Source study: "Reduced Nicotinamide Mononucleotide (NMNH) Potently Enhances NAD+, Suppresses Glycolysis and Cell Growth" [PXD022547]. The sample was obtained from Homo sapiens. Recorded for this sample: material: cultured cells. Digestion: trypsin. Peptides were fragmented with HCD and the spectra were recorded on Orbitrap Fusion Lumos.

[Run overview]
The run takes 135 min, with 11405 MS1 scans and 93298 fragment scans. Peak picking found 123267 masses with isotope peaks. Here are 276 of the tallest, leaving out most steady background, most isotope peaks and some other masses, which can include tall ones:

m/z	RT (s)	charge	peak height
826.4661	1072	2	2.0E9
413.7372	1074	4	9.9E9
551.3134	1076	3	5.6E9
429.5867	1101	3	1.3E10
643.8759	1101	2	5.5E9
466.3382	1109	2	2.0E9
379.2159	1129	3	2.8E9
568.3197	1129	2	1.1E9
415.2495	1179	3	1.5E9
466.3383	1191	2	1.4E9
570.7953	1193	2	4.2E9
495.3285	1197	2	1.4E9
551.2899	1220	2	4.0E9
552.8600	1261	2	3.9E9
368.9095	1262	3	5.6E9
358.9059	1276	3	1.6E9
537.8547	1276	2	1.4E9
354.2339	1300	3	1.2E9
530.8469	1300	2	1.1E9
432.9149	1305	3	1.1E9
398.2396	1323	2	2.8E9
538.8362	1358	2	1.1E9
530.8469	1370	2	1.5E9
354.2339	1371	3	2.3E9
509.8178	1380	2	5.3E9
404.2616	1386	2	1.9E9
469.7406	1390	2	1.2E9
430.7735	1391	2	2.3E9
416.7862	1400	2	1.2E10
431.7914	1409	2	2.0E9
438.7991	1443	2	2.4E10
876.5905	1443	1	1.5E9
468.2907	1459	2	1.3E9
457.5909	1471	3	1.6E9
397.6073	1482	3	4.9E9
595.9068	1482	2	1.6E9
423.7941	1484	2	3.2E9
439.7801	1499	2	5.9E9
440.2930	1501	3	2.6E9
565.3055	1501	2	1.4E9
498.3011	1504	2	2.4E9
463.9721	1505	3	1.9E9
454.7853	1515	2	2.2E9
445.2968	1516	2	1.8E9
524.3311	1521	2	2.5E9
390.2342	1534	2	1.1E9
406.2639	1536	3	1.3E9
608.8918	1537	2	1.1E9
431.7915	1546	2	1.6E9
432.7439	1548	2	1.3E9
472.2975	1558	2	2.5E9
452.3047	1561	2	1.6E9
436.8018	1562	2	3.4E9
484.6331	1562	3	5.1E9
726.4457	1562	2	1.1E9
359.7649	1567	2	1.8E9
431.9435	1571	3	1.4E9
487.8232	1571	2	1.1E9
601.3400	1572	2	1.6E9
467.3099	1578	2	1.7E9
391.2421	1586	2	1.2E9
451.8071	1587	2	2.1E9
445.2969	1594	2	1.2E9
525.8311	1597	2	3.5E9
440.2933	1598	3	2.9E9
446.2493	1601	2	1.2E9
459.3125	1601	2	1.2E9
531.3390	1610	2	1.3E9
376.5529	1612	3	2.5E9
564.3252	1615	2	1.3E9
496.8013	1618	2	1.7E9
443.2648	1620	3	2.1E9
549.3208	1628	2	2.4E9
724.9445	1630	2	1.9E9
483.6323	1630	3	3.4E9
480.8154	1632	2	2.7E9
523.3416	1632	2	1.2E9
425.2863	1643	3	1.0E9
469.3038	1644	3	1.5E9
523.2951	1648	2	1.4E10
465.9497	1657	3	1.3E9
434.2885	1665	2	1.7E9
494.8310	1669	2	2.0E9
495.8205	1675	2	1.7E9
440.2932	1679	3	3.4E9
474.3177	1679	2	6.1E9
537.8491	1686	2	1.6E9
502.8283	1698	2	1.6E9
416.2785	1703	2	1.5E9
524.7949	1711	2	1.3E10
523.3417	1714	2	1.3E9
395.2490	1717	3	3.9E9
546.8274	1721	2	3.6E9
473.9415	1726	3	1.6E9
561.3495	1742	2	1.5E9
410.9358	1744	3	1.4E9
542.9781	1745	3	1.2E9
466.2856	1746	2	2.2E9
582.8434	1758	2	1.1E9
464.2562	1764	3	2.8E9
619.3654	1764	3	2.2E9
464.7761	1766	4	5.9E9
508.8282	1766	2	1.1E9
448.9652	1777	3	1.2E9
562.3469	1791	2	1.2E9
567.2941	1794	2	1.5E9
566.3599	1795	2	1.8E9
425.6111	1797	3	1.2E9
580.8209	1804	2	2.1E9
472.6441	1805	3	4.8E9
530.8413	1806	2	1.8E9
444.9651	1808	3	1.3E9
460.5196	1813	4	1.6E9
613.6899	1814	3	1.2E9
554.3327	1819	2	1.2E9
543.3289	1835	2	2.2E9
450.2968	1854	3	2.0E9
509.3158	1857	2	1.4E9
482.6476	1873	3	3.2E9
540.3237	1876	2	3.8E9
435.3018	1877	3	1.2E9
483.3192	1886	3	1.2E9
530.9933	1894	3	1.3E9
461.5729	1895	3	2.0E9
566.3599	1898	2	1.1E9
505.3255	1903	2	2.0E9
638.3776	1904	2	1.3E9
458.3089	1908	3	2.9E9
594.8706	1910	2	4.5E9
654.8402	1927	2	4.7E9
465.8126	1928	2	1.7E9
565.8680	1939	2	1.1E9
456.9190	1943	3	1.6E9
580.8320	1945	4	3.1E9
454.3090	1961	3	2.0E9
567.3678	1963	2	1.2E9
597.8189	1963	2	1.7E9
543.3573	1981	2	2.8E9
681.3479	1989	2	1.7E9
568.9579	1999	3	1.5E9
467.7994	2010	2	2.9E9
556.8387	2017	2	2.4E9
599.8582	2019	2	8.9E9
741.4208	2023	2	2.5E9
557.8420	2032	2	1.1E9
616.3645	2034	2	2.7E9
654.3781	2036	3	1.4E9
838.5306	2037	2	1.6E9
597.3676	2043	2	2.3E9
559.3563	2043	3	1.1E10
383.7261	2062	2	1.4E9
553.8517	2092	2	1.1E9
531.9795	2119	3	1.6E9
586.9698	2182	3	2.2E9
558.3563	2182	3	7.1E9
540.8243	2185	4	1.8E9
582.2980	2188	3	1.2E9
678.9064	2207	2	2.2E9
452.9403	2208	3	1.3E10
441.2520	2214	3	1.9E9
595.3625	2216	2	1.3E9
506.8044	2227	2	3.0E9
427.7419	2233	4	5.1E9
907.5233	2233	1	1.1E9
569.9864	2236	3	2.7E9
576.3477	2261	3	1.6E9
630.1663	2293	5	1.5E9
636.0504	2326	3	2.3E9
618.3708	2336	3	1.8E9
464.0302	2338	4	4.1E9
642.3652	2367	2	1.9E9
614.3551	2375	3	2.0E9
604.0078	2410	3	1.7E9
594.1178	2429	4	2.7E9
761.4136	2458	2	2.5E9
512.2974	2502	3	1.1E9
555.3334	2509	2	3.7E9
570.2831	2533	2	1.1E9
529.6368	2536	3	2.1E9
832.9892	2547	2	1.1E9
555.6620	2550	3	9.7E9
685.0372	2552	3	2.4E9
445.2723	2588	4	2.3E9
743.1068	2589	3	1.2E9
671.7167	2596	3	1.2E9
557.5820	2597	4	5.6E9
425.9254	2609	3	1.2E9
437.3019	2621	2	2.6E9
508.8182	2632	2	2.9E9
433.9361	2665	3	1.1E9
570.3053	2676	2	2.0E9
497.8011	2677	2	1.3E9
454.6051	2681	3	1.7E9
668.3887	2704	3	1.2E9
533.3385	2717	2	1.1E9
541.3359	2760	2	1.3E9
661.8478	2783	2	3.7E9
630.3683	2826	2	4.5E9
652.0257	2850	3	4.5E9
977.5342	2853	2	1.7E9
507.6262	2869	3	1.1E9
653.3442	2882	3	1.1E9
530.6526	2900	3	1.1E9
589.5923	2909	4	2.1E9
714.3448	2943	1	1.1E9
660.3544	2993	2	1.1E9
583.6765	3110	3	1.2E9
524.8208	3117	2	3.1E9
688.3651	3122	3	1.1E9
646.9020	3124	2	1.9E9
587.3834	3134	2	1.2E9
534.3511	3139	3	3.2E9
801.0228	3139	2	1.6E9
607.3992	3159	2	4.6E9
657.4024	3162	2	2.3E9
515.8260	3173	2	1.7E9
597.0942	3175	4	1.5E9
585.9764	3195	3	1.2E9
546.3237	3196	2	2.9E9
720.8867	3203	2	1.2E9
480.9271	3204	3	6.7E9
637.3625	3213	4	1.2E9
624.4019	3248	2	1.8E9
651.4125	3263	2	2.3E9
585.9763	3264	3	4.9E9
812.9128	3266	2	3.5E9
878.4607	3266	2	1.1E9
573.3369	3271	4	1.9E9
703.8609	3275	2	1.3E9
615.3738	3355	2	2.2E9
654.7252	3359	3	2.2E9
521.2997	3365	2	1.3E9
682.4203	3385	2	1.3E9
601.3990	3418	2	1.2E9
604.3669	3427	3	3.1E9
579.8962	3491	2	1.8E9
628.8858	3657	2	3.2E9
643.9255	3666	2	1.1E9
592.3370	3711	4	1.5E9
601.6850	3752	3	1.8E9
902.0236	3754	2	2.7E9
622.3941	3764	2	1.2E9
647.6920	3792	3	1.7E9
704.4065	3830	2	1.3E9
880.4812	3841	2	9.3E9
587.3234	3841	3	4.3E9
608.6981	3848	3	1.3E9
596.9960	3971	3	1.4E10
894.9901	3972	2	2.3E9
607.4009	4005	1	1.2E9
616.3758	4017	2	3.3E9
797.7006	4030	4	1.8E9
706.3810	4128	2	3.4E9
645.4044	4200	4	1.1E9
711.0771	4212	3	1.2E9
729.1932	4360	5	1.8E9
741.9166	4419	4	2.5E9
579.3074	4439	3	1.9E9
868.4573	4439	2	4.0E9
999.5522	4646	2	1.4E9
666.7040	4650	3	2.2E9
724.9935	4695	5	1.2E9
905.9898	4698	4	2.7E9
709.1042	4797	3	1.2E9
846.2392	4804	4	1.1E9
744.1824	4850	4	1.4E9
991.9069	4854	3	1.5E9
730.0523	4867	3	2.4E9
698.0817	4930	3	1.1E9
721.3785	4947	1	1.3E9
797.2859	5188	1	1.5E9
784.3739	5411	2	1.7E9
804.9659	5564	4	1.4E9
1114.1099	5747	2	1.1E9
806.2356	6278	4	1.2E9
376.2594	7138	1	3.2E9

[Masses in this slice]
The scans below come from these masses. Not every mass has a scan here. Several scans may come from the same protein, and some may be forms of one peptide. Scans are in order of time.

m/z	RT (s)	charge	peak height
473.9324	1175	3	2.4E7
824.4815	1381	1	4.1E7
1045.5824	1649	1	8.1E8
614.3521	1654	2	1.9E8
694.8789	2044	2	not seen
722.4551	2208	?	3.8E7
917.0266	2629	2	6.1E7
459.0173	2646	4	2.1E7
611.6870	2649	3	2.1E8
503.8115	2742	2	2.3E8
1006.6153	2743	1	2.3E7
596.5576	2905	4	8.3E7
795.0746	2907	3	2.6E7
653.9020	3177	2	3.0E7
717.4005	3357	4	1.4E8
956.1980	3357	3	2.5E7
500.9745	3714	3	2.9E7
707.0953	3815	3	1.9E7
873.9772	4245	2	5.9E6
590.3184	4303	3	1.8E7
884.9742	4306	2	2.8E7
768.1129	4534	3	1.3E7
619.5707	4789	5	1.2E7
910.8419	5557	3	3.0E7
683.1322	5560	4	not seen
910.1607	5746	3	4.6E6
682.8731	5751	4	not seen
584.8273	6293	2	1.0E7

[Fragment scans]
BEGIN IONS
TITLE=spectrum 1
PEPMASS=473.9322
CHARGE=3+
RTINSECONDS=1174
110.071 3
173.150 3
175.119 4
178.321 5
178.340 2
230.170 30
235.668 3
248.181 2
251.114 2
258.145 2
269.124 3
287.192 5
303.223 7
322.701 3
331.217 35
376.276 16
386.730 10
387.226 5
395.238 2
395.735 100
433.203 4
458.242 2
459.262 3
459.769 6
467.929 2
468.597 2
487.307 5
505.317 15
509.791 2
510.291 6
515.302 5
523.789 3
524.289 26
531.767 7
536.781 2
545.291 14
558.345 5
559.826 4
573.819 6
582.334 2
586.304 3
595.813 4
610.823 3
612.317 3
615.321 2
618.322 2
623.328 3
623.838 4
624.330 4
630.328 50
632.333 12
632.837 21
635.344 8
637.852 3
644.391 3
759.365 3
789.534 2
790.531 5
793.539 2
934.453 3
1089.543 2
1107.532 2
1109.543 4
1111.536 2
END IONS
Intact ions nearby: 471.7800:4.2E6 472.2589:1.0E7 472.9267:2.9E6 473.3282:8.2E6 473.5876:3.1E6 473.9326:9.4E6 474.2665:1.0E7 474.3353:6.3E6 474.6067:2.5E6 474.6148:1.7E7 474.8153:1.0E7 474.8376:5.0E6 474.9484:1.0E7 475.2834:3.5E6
Fragment assignments: 376.276 is y1; 505.317 is y2; 395.735 is y4++; 545.291 is y7++; 331.217 is b1; 515.302 is b3; 630.328 is b4; 759.365 is b5; 458.242 is b6++; 644.391 is y3-NH3; 322.701 is y3-NH3++; 386.730 is y4-H2O++; 387.226 is y4-NH3++; 536.781 is y7-NH3++; 612.317 is b4-H2O; 303.223 is a1; 487.307 is a3; 467.929 is p-H2O+++; 230.170 is intact tag
Top candidate: [+229.1629]-TPSDEREK[+229.1629] [0.99]
From: Phosphatase and actin regulator 4 (PHACTR4, Q8IZ21)

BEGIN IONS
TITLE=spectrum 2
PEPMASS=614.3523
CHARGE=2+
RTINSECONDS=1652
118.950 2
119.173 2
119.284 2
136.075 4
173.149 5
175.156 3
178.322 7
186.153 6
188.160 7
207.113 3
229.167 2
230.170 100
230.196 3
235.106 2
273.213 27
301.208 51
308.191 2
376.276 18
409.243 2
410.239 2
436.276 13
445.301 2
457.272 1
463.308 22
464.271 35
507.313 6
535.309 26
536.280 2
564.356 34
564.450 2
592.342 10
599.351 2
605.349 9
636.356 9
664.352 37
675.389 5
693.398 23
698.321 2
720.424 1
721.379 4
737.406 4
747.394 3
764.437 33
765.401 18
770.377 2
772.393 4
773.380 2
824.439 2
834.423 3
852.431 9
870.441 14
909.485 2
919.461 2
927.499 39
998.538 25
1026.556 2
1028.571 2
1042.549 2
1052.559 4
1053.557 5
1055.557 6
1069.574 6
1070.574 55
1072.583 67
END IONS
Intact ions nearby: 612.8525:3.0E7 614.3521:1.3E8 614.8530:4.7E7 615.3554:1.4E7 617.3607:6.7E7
Fragment assignments: 376.276 is y1; 463.308 is y2; 564.356 is y3; 693.398 is y4; 764.437 is y5; 927.499 is y6; 301.208 is b1; 464.271 is b2; 535.309 is b3; 664.352 is b4; 765.401 is b5; 852.431 is b6; 445.301 is y2-H2O; 675.389 is y4-H2O; 909.485 is y6-H2O; 747.394 is b5-H2O; 834.423 is b6-H2O; 273.213 is a1; 436.276 is a2; 507.313 is a3; 636.356 is a4; 737.406 is a5; 824.439 is a6; 605.349 is p-H2O++; 207.113 is internal YA-CO; 235.106 is internal YA; 136.075 is imm Y; 230.170 is intact tag
Top candidate: [+229.1629]-AYAETSK[+229.1629] [0.99]
From: Melanoma-associated antigen B2 (MAGEB2, O15479)

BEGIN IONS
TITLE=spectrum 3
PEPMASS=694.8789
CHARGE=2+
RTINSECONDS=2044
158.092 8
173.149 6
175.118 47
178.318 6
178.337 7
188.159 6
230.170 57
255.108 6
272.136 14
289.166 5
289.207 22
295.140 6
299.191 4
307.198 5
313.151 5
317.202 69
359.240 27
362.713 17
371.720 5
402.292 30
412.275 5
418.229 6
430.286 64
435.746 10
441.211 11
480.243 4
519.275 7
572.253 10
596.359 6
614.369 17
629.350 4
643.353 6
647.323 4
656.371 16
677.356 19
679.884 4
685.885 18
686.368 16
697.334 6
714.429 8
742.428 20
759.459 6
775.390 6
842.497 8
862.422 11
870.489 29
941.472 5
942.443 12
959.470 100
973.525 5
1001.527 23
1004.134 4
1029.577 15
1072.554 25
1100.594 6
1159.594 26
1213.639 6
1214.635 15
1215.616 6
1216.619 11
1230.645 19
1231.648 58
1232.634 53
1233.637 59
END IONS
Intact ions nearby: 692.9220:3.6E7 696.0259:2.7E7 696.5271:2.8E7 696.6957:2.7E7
Fragment assignments: 175.118 is y1; 289.166 is y2; 519.275 is y4; 647.323 is y5; 775.390 is y6; 862.422 is y7; 959.470 is y8; 480.243 is y8++; 1072.554 is y9; 317.202 is b1; 430.286 is b2; 614.369 is b4; 742.428 is b5; 870.489 is b6; 1001.527 is b7; 1100.594 is b8; 1214.635 is b9; 158.092 is y1-NH3; 272.136 is y2-NH3; 941.472 is y8-H2O; 942.443 is y8-NH3; 412.275 is b2-H2O; 596.359 is b4-H2O; 289.207 is a1; 402.292 is a2; 714.429 is a5; 842.497 is a6; 686.368 is p-NH3++; 295.140 is internal PSQ-H2O; 313.151 is internal PSQ; 441.211 is internal PSQQ; 572.253 is internal PSQQM; 230.170 is intact tag
Top candidate: [+229.1629]-SLPSQQMVNR [0.99]
From: Activity-dependent neuroprotector homeobox protein (ADNP, Q9H2P0)

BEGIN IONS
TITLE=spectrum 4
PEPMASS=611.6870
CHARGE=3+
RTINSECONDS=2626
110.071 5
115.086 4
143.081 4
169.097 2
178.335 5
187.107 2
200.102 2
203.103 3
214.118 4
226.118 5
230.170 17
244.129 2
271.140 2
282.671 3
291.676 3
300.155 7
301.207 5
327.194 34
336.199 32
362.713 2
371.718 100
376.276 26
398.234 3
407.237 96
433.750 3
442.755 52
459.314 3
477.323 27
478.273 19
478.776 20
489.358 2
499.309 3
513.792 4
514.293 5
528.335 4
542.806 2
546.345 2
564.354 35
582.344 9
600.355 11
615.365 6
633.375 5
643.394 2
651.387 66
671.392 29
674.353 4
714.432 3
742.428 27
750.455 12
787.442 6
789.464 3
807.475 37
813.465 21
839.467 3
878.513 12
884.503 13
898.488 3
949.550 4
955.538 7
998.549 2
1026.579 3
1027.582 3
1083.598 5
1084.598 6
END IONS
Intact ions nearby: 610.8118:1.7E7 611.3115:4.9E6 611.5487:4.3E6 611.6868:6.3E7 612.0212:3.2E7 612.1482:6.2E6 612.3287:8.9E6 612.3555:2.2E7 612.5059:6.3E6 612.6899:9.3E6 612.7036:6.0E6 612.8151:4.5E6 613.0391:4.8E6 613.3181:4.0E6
Fragment assignments: 376.276 is y1; 477.323 is y2; 564.354 is y3; 651.387 is y4; 750.455 is y5; 807.475 is y6; 878.513 is y7; 949.550 is y8; 301.207 is b1; 499.309 is b3; 600.355 is b4; 671.392 is b5; 742.428 is b6; 813.465 is b7; 884.503 is b8; 955.538 is b9; 1026.579 is b10; 1083.598 is b11; 459.314 is y2-H2O; 546.345 is y3-H2O; 633.375 is y4-H2O; 789.464 is y6-H2O; 582.344 is b4-H2O; 643.394 is a5; 714.432 is a6; 115.086 is internal AA-CO; 143.081 is internal AA; 169.097 is internal VS-H2O; 187.107 is internal VS; 200.102 is internal AAG; 203.103 is internal TT; 214.118 is internal AAA; 226.118 is internal TAA-H2O; 244.129 is internal TAA; 271.140 is internal AAAG; 300.155 is internal PTT; 230.170 is intact tag; 1027.582 is b10 13C; 1084.598 is b11 13C
Top candidate: [+229.1629]-APTTAAAAAAGVSSTK[+229.1629] [0.99]
From: Melanoma-associated antigen B2 (MAGEB2, O15479)

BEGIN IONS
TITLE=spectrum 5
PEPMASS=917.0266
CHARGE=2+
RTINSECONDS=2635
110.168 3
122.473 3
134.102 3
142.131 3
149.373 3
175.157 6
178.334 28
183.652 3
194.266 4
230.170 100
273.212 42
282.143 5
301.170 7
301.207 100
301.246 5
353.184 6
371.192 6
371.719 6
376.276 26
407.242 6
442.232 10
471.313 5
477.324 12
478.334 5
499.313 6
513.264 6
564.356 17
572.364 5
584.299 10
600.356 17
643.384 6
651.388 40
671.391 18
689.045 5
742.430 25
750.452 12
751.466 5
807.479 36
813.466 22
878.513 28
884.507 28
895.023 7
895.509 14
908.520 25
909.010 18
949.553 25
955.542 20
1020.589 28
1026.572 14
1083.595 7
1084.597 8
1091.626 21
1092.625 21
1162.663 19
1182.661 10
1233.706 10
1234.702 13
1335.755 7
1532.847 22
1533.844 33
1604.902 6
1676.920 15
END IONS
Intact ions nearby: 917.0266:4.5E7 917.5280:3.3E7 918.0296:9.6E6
Same neutral mass as scan 4, at another charge and at about the same time. Shared peaks include that scan's y1, y2, y3, y4, y5, y6, y7 and y8.
Fragment assignments: 376.276 is y1; 477.324 is y2; 564.356 is y3; 651.388 is y4; 750.452 is y5; 807.479 is y6; 878.513 is y7; 949.553 is y8; 1020.589 is y9; 1091.626 is y10; 1162.663 is y11; 1233.706 is y12; 1532.847 is y15; 301.207 is b1; 499.313 is b3; 600.356 is b4; 671.391 is b5; 742.430 is b6; 813.466 is b7; 884.507 is b8; 955.542 is b9; 1026.572 is b10; 1083.595 is b11; 1182.661 is b12; 273.212 is a1; 471.313 is a3; 572.364 is a4; 908.520 is p-NH3++; 371.192 is internal PTTA; 442.232 is internal PTTAA; 513.264 is internal PTTAAA; 230.170 is intact tag; 1084.597 is b11 13C; 1092.625 is y10 13C; 1234.702 is y12 13C; 1533.844 is y15 13C
Top candidate: [+229.1629]-APTTAAAAAAGVSSTK[+229.1629] [0.99]
From: Melanoma-associated antigen B2 (MAGEB2, O15479)

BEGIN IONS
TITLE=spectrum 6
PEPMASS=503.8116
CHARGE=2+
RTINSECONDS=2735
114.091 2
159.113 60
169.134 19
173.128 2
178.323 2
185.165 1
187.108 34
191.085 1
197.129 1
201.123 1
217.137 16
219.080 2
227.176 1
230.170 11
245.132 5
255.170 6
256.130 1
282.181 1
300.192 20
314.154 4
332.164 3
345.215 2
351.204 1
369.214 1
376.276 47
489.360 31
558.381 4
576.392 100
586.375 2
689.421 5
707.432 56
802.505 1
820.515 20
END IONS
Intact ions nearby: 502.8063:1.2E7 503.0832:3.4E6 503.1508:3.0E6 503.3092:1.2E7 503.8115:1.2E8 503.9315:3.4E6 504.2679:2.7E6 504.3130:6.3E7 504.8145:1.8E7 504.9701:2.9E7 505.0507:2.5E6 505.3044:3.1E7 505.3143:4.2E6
Fragment assignments: 376.276 is y1; 489.360 is y2; 576.392 is y3; 707.432 is y4; 820.515 is y5; 187.108 is b2; 300.192 is b3; 558.381 is y3-H2O; 689.421 is y4-H2O; 345.215 is y4-H2O++; 802.505 is y5-H2O; 282.181 is b3-H2O; 159.113 is a2; 173.128 is internal SL-CO; 191.085 is internal MS-CO; 201.123 is internal SL; 217.137 is internal LM-CO; 219.080 is internal MS; 245.132 is internal LM; 314.154 is internal LMS-H2O; 332.164 is internal LMS; 230.170 is intact tag
Top candidate: SVLMSLK[+229.1629] [0.99]
From: Clathrin light chain B (CLTB, P09497)

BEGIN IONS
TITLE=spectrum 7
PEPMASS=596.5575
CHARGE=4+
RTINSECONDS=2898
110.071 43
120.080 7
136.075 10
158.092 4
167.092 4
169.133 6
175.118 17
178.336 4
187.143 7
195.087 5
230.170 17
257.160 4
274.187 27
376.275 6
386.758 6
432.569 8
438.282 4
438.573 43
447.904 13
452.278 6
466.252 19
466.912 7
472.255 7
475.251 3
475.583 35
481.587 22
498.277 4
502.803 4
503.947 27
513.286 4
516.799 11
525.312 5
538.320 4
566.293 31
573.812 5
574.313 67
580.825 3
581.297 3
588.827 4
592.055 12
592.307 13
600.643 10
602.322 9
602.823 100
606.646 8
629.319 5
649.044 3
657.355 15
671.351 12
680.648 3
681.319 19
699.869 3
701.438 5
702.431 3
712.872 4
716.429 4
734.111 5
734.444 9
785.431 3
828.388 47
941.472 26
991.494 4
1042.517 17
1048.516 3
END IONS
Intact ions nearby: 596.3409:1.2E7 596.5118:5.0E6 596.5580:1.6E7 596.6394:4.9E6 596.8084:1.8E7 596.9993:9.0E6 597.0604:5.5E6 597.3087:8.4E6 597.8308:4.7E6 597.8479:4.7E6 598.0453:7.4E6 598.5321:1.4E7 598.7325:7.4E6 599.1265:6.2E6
Fragment assignments: 175.118 is y1; 274.187 is y2; 566.293 is y4; 681.319 is y5; 828.388 is y6; 941.472 is y7; 1042.517 is y8; 386.758 is b3++; 452.278 is b4++; 516.799 is b5++; 574.313 is b6++; 602.823 is b7++; 671.351 is b8++; 447.904 is b8+++; 481.587 is b9+++; 606.646 is b12+++; 158.092 is y1-NH3; 257.160 is y2-NH3; 712.872 is b9-H2O++; 592.055 is p-H2O++++; 592.307 is p-NH3++++; 167.092 is internal GH-CO; 195.087 is internal GH; 110.071 is imm H; 120.080 is imm F; 136.075 is imm Y; 230.170 is intact tag
Top candidate: [+229.1629]-GK[+229.1629]QMEDGHTLFDYEVR [0.99]
From: E3 ubiquitin-protein ligase UHRF1 (UHRF1, Q96T88)

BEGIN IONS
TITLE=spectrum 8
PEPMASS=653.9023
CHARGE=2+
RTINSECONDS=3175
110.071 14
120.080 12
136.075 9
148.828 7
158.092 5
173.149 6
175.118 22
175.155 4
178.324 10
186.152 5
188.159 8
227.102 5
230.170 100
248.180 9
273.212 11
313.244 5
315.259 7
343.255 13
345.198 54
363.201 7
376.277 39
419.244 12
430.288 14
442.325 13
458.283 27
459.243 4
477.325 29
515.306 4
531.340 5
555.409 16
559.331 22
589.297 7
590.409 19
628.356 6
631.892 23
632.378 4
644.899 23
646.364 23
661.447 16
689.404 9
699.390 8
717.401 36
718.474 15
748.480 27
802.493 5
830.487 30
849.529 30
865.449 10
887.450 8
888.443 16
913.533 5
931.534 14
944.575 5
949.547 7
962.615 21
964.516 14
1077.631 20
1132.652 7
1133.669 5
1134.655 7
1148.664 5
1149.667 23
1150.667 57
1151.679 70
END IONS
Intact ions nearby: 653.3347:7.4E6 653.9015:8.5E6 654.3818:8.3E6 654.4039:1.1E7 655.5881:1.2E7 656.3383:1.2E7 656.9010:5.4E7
Fragment assignments: 376.277 is y1; 477.325 is y2; 748.480 is y5; 849.529 is y6; 962.615 is y7; 345.198 is b1; 458.283 is b2; 559.331 is b3; 830.487 is b6; 931.534 is b7; 913.533 is b7-H2O; 430.288 is a2; 531.340 is a3; 802.493 is a6; 644.899 is p-H2O++; 230.170 is intact tag
Top candidate: [+229.1629]-DITIASTK[+229.1629] [0.95]
From: Centrosomal protein of 63 kDa (CEP63, Q96MT8)

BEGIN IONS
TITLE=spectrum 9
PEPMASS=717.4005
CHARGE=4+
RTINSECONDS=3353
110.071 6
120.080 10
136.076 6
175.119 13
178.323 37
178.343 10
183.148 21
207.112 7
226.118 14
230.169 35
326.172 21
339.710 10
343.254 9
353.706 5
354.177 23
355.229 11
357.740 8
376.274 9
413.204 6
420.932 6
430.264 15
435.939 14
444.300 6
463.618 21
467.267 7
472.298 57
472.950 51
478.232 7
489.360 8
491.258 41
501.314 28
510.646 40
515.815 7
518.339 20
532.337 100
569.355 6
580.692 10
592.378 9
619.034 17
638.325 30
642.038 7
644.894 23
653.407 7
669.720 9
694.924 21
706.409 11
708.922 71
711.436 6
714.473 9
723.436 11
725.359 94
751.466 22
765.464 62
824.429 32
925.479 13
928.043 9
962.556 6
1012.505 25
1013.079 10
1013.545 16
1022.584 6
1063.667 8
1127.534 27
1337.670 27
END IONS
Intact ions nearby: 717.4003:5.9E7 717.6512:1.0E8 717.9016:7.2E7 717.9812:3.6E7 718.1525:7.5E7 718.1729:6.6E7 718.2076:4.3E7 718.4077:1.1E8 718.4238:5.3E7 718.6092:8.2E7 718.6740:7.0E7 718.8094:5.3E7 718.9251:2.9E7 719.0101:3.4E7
Fragment assignments: 175.119 is y1; 491.258 is y5; 638.325 is y6; 725.359 is y7; 824.429 is y8; 925.479 is y9; 1012.505 is y10; 1127.534 is y11; 1337.670 is y13; 343.254 is b1; 472.298 is b2; 569.355 is b3; 706.409 is b4; 353.706 is b4++; 1063.667 is b5; 532.337 is b5++; 355.229 is b5+++; 644.894 is b7++; 430.264 is b7+++; 708.922 is b8++; 472.950 is b8+++; 765.464 is b9++; 510.646 is b9+++; 580.692 is b11+++; 928.043 is b12++; 619.034 is b12+++; 354.177 is y7-H2O++; 962.556 is b13-H2O++; 1013.079 is b14-H2O++; 444.300 is a2; 226.118 is internal PQ; 326.172 is internal PID; 413.204 is internal PIDS; 592.378 is internal PHK[+229.1629]; 711.436 is internal K[+229.1629]PQQ; 110.071 is imm H; 120.080 is imm F; 230.169 is intact tag
Top candidate: [+229.1629]-LEPHK[+229.1629]PQQIPIDSTVSFGASTR [0.99]
From: Nuclear inhibitor of protein phosphatase 1 (PPP1R8, Q12972)

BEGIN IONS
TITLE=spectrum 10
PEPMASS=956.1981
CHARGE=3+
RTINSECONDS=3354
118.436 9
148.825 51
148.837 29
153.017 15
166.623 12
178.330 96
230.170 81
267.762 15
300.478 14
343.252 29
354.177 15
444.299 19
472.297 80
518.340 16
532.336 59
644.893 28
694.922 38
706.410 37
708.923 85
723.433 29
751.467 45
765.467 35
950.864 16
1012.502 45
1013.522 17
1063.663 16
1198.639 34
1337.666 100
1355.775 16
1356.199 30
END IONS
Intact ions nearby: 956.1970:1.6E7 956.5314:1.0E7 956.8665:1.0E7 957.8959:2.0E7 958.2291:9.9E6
Same neutral mass as scan 9, in a different charge state and at about the same time. Shared peaks include that scan's b4, b5, b5++, b7++, b8++, b9++, y10 and y13.
Fragment assignments: 1012.502 is y10; 1337.666 is y13; 343.252 is b1; 472.297 is b2; 706.410 is b4; 1063.663 is b5; 532.336 is b5++; 644.893 is b7++; 708.923 is b8++; 765.467 is b9++; 354.177 is y7-H2O++; 444.299 is a2; 230.170 is intact tag
Top candidate: [+229.1629]-LEPHK[+229.1629]PQQIPIDSTVSFGASTR [0.90]
From: Nuclear inhibitor of protein phosphatase 1 (PPP1R8, Q12972)

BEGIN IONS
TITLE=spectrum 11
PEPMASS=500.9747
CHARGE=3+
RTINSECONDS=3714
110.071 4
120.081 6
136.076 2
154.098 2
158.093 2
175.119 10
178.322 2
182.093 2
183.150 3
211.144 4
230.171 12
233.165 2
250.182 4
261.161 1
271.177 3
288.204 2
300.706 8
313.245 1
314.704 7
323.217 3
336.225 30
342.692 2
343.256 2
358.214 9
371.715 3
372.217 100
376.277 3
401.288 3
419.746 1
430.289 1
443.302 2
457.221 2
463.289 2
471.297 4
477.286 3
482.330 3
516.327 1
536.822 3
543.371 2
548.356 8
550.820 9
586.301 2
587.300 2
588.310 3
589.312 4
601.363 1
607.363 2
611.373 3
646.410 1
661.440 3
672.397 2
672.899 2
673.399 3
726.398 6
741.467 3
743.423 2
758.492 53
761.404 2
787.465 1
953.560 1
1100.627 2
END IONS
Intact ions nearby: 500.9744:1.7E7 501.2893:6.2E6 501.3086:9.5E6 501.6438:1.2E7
Fragment assignments: 175.119 is y1; 288.204 is y2; 401.288 is y3; 548.356 is y4; 661.440 is y5; 758.492 is y6; 343.256 is b1; 250.182 is b2++; 314.704 is b3++; 743.423 is b4; 372.217 is b4++; 953.560 is b6; 477.286 is b6++; 1100.627 is b7; 550.820 is b7++; 607.363 is b8++; 158.093 is y1-NH3; 271.177 is y2-NH3; 741.467 is y6-NH3; 482.330 is b2-NH3; 611.373 is b3-NH3; 726.398 is b4-NH3; 183.150 is internal PL-CO; 211.144 is internal PL; 233.165 is internal LF-CO; 261.161 is internal LF; 358.214 is internal PLF; 471.297 is internal PLFI; 120.081 is imm F; 230.171 is intact tag
Top candidate: [+229.1629]-IREDPLFIIR [0.99]
From: Pre-mRNA-splicing factor CWC25 homolog (CWC25, Q9NXE8)

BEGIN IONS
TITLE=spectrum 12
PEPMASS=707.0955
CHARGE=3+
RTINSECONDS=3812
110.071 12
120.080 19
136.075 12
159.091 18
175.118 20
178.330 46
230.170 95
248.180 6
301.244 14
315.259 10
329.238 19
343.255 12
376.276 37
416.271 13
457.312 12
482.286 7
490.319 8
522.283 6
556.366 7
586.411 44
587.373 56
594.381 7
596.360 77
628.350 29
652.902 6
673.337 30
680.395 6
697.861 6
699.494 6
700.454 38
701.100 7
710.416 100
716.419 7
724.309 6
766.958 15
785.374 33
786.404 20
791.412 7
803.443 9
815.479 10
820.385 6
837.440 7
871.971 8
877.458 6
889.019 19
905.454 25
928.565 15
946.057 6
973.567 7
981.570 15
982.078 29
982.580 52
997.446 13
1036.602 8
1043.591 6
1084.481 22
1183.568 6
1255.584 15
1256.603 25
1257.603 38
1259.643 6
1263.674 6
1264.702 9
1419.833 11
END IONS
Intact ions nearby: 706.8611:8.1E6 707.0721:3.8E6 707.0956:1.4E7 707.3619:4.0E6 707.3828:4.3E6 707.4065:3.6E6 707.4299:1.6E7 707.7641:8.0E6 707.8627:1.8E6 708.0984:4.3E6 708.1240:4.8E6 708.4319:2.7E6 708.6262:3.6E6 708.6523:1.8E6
Fragment assignments: 376.276 is y1; 490.319 is y2; 587.373 is y3; 700.454 is y4; 815.479 is y5; 928.565 is y6; 1043.591 is y7; 889.019 is y12++; 343.255 is b1; 556.366 is b4; 457.312 is b5++; 596.360 is b7++; 652.902 is b8++; 1419.833 is b9; 710.416 is b9++; 766.958 is b10++; 315.259 is a1; 701.100 is p-H2O+++; 136.075 is imm Y; 230.170 is intact tag
Top candidate: [+229.1629]-LGGVK[+229.1629]YDIDLPNK[+229.1629] [0.99]
From: Copper transport protein ATOX1 (ATOX1, O00244)
Probably mixed in: [+229.1629]-VSPDYNWFR, charge 2, m/z 706.86; its peaks: 175.118 is y1; 416.271 is b2; 628.350 is b4; 785.374 is y5; 791.412 is b5; 905.454 is b6; 997.446 is y7; 1084.481 is y8

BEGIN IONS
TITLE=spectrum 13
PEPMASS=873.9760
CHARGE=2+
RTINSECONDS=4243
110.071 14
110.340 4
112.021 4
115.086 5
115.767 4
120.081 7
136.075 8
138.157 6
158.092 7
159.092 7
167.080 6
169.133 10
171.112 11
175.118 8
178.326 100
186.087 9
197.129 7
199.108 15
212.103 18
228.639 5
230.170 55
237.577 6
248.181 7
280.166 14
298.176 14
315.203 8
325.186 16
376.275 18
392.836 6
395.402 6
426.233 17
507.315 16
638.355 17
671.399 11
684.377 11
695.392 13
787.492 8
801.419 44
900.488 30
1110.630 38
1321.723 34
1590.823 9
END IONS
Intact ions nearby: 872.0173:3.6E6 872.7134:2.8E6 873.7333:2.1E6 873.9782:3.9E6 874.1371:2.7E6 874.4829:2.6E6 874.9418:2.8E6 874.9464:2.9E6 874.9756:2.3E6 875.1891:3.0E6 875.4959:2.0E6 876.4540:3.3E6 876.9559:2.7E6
Fragment assignments: 376.275 is y1; 507.315 is y2; 638.355 is y3; 801.419 is y4; 900.488 is y5; 1110.630 is y7; 1321.723 is y9; 199.108 is b2; 298.176 is b3; 426.233 is b4; 280.166 is b3-H2O; 171.112 is a2; 169.133 is internal PV-CO; 197.129 is internal PV; 212.103 is internal PN; 325.186 is internal PVQ; 136.075 is imm Y; 230.170 is intact tag
Top candidate: TPVQPNPIVYMMK[+229.1629] [0.99]
From: NADH dehydrogenase [ubiquinone] 1 beta subcomplex subunit 10 (NDUFB10, O96000)

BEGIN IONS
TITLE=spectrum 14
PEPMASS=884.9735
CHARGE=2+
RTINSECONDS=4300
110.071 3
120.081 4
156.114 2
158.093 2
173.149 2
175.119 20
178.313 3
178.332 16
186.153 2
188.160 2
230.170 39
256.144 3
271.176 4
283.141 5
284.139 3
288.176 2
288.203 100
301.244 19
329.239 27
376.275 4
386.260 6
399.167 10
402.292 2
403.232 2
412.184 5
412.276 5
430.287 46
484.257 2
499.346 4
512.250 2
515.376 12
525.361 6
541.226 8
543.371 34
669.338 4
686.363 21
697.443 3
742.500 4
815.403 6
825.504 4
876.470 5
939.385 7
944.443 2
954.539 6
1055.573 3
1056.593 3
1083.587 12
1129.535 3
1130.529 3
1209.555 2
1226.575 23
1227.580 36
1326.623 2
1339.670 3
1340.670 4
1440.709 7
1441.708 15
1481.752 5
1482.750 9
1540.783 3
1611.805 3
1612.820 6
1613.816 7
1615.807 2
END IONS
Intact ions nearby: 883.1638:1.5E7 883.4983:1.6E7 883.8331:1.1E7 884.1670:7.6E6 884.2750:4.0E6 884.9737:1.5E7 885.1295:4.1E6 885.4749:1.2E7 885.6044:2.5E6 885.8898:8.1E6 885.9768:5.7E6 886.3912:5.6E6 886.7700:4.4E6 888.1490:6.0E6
Fragment assignments: 175.119 is y1; 288.203 is y2; 403.232 is y3; 686.363 is y5; 815.403 is y6; 944.443 is y7; 1129.535 is y9; 1226.575 is y10; 1339.670 is y11; 1440.709 is y12; 329.239 is b1; 430.287 is b2; 543.371 is b3; 697.443 is b5; 825.504 is b6; 954.539 is b7; 1083.587 is b8; 1481.752 is b11; 158.093 is y1-NH3; 271.176 is y2-NH3; 669.338 is y5-NH3; 1209.555 is y10-NH3; 412.276 is b2-H2O; 525.361 is b3-H2O; 301.244 is a1; 402.292 is a2; 515.376 is a3; 876.470 is p-NH3++; 256.144 is internal PW-CO; 283.141 is internal PGQ; 284.139 is internal PW; 399.167 is internal PWD; 412.184 is internal PGQE; 512.250 is internal PWDI; 541.226 is internal PGQEE; 230.170 is intact tag; 1130.529 is y9 13C; 1340.670 is y11 13C; 1482.750 is b11 13C
Top candidate: [+229.1629]-VTLPGQEEPWDIR [0.99]
From: Ubiquitin-related modifier 1 (URM1, Q9BTM9)

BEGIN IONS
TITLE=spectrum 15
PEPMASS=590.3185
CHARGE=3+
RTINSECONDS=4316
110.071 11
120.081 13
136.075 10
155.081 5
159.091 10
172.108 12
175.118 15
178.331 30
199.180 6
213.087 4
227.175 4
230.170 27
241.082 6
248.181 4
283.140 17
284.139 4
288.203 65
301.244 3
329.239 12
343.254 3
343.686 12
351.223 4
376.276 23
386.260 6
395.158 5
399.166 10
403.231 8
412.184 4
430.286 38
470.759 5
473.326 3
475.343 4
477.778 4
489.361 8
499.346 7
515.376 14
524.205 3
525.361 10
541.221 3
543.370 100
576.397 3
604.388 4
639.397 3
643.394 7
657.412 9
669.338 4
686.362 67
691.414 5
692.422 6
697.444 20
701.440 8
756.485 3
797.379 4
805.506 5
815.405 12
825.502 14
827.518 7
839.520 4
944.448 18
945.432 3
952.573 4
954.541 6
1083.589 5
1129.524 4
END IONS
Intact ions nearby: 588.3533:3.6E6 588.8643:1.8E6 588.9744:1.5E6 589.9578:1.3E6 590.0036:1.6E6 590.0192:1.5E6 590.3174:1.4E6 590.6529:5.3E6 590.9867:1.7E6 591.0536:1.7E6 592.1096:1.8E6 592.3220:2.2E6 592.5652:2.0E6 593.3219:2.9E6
Same neutral mass as scan 14, in a different charge state and at about the same time. Shared peaks include scan 14's b8, y1, y2, y3, y5, y6, y7 and y9.
Fragment assignments: 175.118 is y1; 288.203 is y2; 403.231 is y3; 686.362 is y5; 343.686 is y5++; 815.405 is y6; 944.448 is y7; 1129.524 is y9; 329.239 is b1; 430.286 is b2; 543.370 is b3; 697.444 is b5; 825.502 is b6; 954.541 is b7; 1083.589 is b8; 669.338 is y5-NH3; 525.361 is b3-H2O; 301.244 is a1; 515.376 is a3; 155.081 is internal PG; 283.140 is internal PGQ; 284.139 is internal PW; 399.166 is internal PWD; 412.184 is internal PGQE; 159.091 is imm W; 230.170 is intact tag
Top candidate: [+229.1629]-VTLPGQEEPWDIR [0.99]
From: Ubiquitin-related modifier 1 (URM1, Q9BTM9)

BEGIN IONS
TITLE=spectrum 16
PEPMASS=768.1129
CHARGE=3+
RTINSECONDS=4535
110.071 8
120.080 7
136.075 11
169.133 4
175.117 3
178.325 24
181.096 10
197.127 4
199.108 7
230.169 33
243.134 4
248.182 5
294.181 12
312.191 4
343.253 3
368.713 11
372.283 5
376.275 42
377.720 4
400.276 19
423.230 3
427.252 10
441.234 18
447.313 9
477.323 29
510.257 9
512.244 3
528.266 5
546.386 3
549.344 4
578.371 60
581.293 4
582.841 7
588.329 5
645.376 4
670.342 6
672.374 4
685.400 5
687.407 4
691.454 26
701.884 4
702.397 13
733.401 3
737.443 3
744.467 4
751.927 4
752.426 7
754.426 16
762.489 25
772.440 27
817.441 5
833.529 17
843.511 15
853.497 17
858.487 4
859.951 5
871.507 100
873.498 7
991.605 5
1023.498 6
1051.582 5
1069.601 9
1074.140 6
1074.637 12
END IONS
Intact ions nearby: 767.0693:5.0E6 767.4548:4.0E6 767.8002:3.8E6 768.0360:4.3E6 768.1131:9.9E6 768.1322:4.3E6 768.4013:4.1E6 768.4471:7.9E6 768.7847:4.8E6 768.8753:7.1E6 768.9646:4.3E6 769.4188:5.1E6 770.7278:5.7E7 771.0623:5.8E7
Fragment assignments: 376.275 is y1; 477.323 is y2; 578.371 is y3; 691.454 is y4; 762.489 is y5; 833.529 is y6; 991.605 is y8; 400.276 is b2; 772.440 is b6; 871.507 is b7; 1069.601 is b9; 754.426 is b6-H2O; 853.497 is b7-H2O; 372.283 is a2; 843.511 is a7; 169.133 is internal VP-CO; 181.096 is internal PT-H2O; 197.127 is internal VP; 199.108 is internal PT; 243.134 is internal LE; 294.181 is internal PTL-H2O; 312.191 is internal PTL; 441.234 is internal PTLE; 528.266 is internal PTLES; 230.169 is intact tag
Top candidate: [+229.1629]-GIPSTSVPTLESAAAITTK[+229.1629] [0.99]
From: Phosphatase and actin regulator 4 (PHACTR4, Q8IZ21)

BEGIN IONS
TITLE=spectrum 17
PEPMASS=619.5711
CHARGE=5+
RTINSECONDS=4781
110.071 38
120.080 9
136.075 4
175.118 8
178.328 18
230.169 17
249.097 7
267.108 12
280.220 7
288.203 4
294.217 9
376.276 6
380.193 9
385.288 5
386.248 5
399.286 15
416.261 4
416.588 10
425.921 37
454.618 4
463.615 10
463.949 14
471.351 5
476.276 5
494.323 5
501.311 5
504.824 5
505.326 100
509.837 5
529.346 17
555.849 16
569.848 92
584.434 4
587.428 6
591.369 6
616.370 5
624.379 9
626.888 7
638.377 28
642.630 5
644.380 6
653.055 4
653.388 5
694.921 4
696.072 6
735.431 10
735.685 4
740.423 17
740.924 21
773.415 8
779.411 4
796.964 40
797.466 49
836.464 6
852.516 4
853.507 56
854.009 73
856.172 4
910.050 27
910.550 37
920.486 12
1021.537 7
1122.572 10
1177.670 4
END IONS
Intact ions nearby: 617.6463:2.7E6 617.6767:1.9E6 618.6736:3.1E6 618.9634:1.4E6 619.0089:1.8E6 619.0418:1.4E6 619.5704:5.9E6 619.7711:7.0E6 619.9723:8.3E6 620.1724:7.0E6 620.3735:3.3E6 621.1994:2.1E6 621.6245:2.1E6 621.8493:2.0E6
Fragment assignments: 175.118 is y1; 416.261 is y3; 529.346 is y4; 773.415 is y6; 920.486 is y7; 1021.537 is y8; 1122.572 is y9; 740.423 is y10++; 796.964 is y11++; 853.507 is y12++; 910.050 is y13++; 587.428 is b1; 294.217 is b1++; 399.286 is b3++; 505.326 is b5++; 569.848 is b6++; 638.377 is b7++; 425.921 is b7+++; 694.921 is b8++; 463.615 is b8+++; 501.311 is b9+++; 249.097 is internal EH-H2O; 267.108 is internal EH; 380.193 is internal EHL; 471.351 is internal LK[+229.1629]; 584.434 is internal ILK[+229.1629]; 110.071 is imm H; 120.080 is imm F; 230.169 is intact tag; 463.949 is b8+++ 13C; 740.924 is y10++ 13C; 797.466 is y11++ 13C; 854.009 is y12++ 13C; 910.550 is y13++ 13C
Top candidate: [+229.1629]-K[+229.1629]PIPDEHLILK[+229.1629]TTFEDLIQR [0.99]
From: Protein transport protein Sec31A (SEC31A, O94979)

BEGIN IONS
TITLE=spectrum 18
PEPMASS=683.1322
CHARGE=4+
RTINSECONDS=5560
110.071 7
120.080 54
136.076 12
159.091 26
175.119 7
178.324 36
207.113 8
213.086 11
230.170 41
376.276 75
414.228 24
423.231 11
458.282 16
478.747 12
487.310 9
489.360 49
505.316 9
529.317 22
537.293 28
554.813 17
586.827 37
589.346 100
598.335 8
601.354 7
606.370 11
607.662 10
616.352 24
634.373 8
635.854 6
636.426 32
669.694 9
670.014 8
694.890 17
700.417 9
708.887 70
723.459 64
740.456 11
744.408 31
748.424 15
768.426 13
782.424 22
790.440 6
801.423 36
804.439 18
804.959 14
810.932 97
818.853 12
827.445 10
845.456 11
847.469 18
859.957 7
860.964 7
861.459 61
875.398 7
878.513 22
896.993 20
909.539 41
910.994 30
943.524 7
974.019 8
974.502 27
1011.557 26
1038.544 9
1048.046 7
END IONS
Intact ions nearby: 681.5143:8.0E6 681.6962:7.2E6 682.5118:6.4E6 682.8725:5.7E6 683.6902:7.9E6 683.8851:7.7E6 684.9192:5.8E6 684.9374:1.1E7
Fragment assignments: 376.276 is y1; 489.360 is y2; 636.426 is y3; 723.459 is y4; 909.539 is y5; 740.456 is y8++; 878.513 is y10++; 458.282 is b2; 529.317 is b3; 616.352 is b4; 744.408 is b5; 845.456 is b6; 974.502 is b7; 804.439 is b10++; 861.459 is b11++; 910.994 is b12++; 598.335 is b4-H2O; 827.445 is b6-H2O; 1038.544 is b14-H2O++; 487.310 is internal EK[+229.1629]; 601.354 is internal EK[+229.1629]N; 634.373 is internal FEK[+229.1629]; 700.417 is internal EK[+229.1629]NV; 748.424 is internal FEK[+229.1629]N; 120.080 is imm F; 159.091 is imm W; 230.170 is intact tag
Top candidate: [+229.1629]-IDASQTEFEK[+229.1629]NVWSFLK[+229.1629] [0.99]
From: Protein transport protein Sec31A (SEC31A, O94979)

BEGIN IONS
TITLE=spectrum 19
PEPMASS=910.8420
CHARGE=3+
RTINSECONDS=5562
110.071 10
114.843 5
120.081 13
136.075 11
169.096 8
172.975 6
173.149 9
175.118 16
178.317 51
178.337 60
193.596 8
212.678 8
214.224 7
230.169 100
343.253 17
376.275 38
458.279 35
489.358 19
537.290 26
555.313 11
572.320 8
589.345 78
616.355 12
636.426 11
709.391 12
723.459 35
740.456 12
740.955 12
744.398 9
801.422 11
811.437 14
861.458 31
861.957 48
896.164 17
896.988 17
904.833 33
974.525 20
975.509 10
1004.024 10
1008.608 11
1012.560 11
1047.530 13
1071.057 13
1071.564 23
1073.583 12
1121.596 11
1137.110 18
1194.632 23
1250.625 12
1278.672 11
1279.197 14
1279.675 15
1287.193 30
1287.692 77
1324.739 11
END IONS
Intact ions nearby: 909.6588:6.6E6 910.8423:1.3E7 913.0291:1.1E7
Fragment assignments: 376.275 is y1; 489.358 is y2; 636.426 is y3; 723.459 is y4; 1008.608 is y6; 740.456 is y8++; 343.253 is b1; 458.279 is b2; 616.355 is b4; 744.398 is b5; 861.458 is b11++; 1004.024 is b13++; 904.833 is p-NH3+++; 120.081 is imm F; 230.169 is intact tag; 740.955 is y8++ 13C; 861.957 is b11++ 13C
Top candidate: [+229.1629]-IDASQTEFEK[+229.1629]NVWSFLK[+229.1629] picked at isotope +1 [0.99]
From: Protein transport protein Sec31A (SEC31A, O94979)

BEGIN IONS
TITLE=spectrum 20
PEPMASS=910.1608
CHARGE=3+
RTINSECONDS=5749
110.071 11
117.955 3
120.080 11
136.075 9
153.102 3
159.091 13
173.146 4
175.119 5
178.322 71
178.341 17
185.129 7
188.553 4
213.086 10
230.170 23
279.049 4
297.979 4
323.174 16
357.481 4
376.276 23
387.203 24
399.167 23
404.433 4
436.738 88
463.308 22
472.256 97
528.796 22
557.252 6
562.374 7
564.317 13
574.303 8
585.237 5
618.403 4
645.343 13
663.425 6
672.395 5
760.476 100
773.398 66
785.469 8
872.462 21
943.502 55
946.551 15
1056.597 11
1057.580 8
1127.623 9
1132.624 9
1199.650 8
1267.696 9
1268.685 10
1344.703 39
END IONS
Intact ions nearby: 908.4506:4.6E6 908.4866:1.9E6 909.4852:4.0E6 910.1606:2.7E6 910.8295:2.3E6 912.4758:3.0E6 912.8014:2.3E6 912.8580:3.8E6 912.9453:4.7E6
Fragment assignments: 376.276 is y1; 463.308 is y2; 562.374 is y3; 663.425 is y4; 760.476 is y5; 946.551 is y6; 1132.624 is y7; 1344.703 is y9; 574.303 is b4; 645.343 is b5; 773.398 is b6; 872.462 is b7; 943.502 is b8; 1056.597 is b9; 1127.623 is b10; 1267.696 is b12-H2O; 1268.685 is b12-NH3; 185.129 is internal AL; 213.086 is internal PD; 399.167 is internal PDW; 159.091 is imm W; 230.170 is intact tag
Top candidate: [+229.1629]-ASEGAQVALAASVPDWWPTVSK[+229.1629] [0.99]
From: Iron-sulfur cluster assembly factor IBA57, mitochondrial (IBA57, Q5T440)

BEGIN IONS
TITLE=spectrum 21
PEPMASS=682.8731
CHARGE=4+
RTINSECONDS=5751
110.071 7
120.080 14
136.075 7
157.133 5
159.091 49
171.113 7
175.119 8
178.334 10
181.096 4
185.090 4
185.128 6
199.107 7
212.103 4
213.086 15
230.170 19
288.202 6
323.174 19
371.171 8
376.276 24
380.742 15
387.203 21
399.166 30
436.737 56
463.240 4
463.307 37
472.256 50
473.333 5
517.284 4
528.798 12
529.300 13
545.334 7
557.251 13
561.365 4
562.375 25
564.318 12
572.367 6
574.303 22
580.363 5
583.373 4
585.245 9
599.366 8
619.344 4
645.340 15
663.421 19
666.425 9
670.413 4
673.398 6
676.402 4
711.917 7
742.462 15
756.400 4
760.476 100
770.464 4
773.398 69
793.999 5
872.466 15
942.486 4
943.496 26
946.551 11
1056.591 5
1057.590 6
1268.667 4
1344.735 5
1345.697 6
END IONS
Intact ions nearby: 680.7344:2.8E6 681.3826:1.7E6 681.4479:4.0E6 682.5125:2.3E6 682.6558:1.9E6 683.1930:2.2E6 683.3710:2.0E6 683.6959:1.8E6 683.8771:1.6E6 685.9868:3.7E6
The same neutral mass as scan 20, in a different charge state and at about the same time. Shared peaks include that scan's b8, b9, y1, y2, y3, y4, y5 and y6.
Fragment assignments: 376.276 is y1; 463.307 is y2; 562.375 is y3; 663.421 is y4; 760.476 is y5; 380.742 is y5++; 946.551 is y6; 517.284 is b3; 574.303 is b4; 645.340 is b5; 773.398 is b6; 872.466 is b7; 943.496 is b8; 1056.591 is b9; 742.462 is y5-H2O; 1268.667 is b12-NH3; 157.133 is internal AL-CO; 171.113 is internal VA; 181.096 is internal PT-H2O; 185.090 is internal PD-CO; 185.128 is internal AL; 199.107 is internal PT; 213.086 is internal PD; 399.166 is internal PDW; 585.245 is internal PDWW; 159.091 is imm W; 230.170 is intact tag; 1057.590 is b9 13C
Top candidate: [+229.1629]-ASEGAQVALAASVPDWWPTVSK[+229.1629] [0.99]
From: Iron-sulfur cluster assembly factor IBA57, mitochondrial (IBA57, Q5T440)

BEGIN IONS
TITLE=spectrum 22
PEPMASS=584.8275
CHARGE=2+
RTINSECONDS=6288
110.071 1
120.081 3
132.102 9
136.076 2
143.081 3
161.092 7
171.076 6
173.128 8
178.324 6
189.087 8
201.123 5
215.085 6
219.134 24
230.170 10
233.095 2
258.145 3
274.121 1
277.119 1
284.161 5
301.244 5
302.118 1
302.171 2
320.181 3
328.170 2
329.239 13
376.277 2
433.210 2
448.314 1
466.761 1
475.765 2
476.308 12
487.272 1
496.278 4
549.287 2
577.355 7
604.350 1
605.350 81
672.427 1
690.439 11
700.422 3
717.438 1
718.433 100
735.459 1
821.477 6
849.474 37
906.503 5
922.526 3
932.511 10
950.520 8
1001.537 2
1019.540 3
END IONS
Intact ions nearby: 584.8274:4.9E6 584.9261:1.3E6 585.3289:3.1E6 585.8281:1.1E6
Fragment assignments: 132.102 is y1; 219.134 is y2; 320.181 is y3; 329.239 is b1; 476.308 is b2; 605.350 is b3; 718.433 is b4; 849.474 is b5; 950.520 is b6; 201.123 is y2-H2O; 302.171 is y3-H2O; 433.210 is y4-H2O; 700.422 is b4-H2O; 932.511 is b6-H2O; 1019.540 is b7-H2O; 301.244 is a1; 448.314 is a2; 577.355 is a3; 690.439 is a4; 821.477 is a5; 922.526 is a6; 161.092 is internal TS-CO; 171.076 is internal TS-H2O; 189.087 is internal TS; 215.085 is internal MT-H2O; 233.095 is internal MT; 277.119 is internal FE; 120.081 is imm F; 230.170 is intact tag
Top candidate: [+229.1629]-VFELMTSL [0.99]
From: Proteasome activator complex subunit 1 (PSME1, Q06323)

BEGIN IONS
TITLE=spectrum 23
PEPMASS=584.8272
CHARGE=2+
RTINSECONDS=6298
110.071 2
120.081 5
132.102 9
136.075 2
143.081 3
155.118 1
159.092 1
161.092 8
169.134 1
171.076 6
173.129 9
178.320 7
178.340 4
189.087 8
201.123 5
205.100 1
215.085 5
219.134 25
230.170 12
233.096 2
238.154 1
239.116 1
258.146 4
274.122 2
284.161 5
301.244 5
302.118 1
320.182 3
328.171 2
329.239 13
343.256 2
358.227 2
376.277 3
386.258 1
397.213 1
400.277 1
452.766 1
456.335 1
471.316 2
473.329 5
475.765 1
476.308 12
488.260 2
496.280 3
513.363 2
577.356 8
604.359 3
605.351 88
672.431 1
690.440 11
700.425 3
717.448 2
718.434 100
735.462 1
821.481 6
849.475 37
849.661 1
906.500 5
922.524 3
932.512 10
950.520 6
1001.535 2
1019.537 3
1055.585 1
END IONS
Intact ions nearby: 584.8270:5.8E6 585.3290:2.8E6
The same precursor as scan 22 and at about the same time. The peaks in common include that scan's b2, b3, b4, b5, b6, y1, y2 and y3.
Fragment assignments: 132.102 is y1; 219.134 is y2; 320.182 is y3; 329.239 is b1; 476.308 is b2; 605.351 is b3; 718.434 is b4; 849.475 is b5; 950.520 is b6; 201.123 is y2-H2O; 700.425 is b4-H2O; 932.512 is b6-H2O; 1019.537 is b7-H2O; 301.244 is a1; 577.356 is a3; 690.440 is a4; 821.481 is a5; 922.524 is a6; 161.092 is internal TS-CO; 171.076 is internal TS-H2O; 189.087 is internal TS; 205.100 is internal MT-CO; 215.085 is internal MT-H2O; 233.096 is internal MT; 120.081 is imm F; 230.170 is intact tag
Top candidate: [+229.1629]-VFELMTSL [0.99]
From: Proteasome activator complex subunit 1 (PSME1, Q06323)

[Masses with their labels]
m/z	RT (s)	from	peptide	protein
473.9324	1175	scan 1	[+229.1629]-TPSDEREK[+229.1629]	PHACTR4
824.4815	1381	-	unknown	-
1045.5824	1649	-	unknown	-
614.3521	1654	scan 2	[+229.1629]-AYAETSK[+229.1629]	MAGEB2
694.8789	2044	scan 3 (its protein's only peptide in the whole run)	[+229.1629]-SLPSQQMVNR	ADNP (rests on one peptide)
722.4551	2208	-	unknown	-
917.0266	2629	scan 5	[+229.1629]-APTTAAAAAAGVSSTK[+229.1629]	MAGEB2
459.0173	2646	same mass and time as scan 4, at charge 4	[+229.1629]-APTTAAAAAAGVSSTK[+229.1629]	MAGEB2
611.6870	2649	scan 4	[+229.1629]-APTTAAAAAAGVSSTK[+229.1629]	MAGEB2
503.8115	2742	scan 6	SVLMSLK[+229.1629]	CLTB
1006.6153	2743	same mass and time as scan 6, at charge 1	SVLMSLK[+229.1629]	CLTB
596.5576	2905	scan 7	[+229.1629]-GK[+229.1629]QMEDGHTLFDYEVR	UHRF1
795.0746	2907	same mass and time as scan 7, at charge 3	[+229.1629]-GK[+229.1629]QMEDGHTLFDYEVR	UHRF1
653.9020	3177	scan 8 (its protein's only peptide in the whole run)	[+229.1629]-DITIASTK[+229.1629]	CEP63 (rests on one peptide)
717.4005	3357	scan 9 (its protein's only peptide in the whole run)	[+229.1629]-LEPHK[+229.1629]PQQIPIDSTVSFGASTR	PPP1R8 (rests on one peptide)
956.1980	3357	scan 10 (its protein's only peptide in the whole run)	[+229.1629]-LEPHK[+229.1629]PQQIPIDSTVSFGASTR	PPP1R8 (rests on one peptide)
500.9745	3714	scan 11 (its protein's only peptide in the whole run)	[+229.1629]-IREDPLFIIR	CWC25 (rests on one peptide)
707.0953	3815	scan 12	[+229.1629]-LGGVK[+229.1629]YDIDLPNK[+229.1629]	ATOX1
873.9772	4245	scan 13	TPVQPNPIVYMMK[+229.1629]	NDUFB10
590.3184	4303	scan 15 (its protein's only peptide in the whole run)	[+229.1629]-VTLPGQEEPWDIR	URM1 (rests on one peptide)
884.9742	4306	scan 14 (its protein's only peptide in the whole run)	[+229.1629]-VTLPGQEEPWDIR	URM1 (rests on one peptide)
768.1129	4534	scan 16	[+229.1629]-GIPSTSVPTLESAAAITTK[+229.1629]	PHACTR4
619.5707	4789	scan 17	[+229.1629]-K[+229.1629]PIPDEHLILK[+229.1629]TTFEDLIQR	SEC31A
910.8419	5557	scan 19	[+229.1629]-IDASQTEFEK[+229.1629]NVWSFLK[+229.1629] picked at isotope +1	SEC31A
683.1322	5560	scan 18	[+229.1629]-IDASQTEFEK[+229.1629]NVWSFLK[+229.1629]	SEC31A
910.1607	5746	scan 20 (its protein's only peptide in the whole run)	[+229.1629]-ASEGAQVALAASVPDWWPTVSK[+229.1629]	IBA57 (rests on one peptide)
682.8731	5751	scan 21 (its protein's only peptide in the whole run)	[+229.1629]-ASEGAQVALAASVPDWWPTVSK[+229.1629]	IBA57 (rests on one peptide)
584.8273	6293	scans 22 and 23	[+229.1629]-VFELMTSL	PSME1

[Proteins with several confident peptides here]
- Scans 1 and 16: 2 peptides of Phosphatase and actin regulator 4 (PHACTR4, Q8IZ21). These scans cover residues 299-325 of its 702 residues.
- Scans 2, 4 and 5: 2 peptides of Melanoma-associated antigen B2 (MAGEB2, O15479). These scans cover residues 65-80 and 279-285 of its 319 residues.
- Scans 17, 18 and 19: 2 peptides of Protein transport protein Sec31A (SEC31A, O94979). These scans cover residues 462-478 and 1110-1129 of its 1220 residues.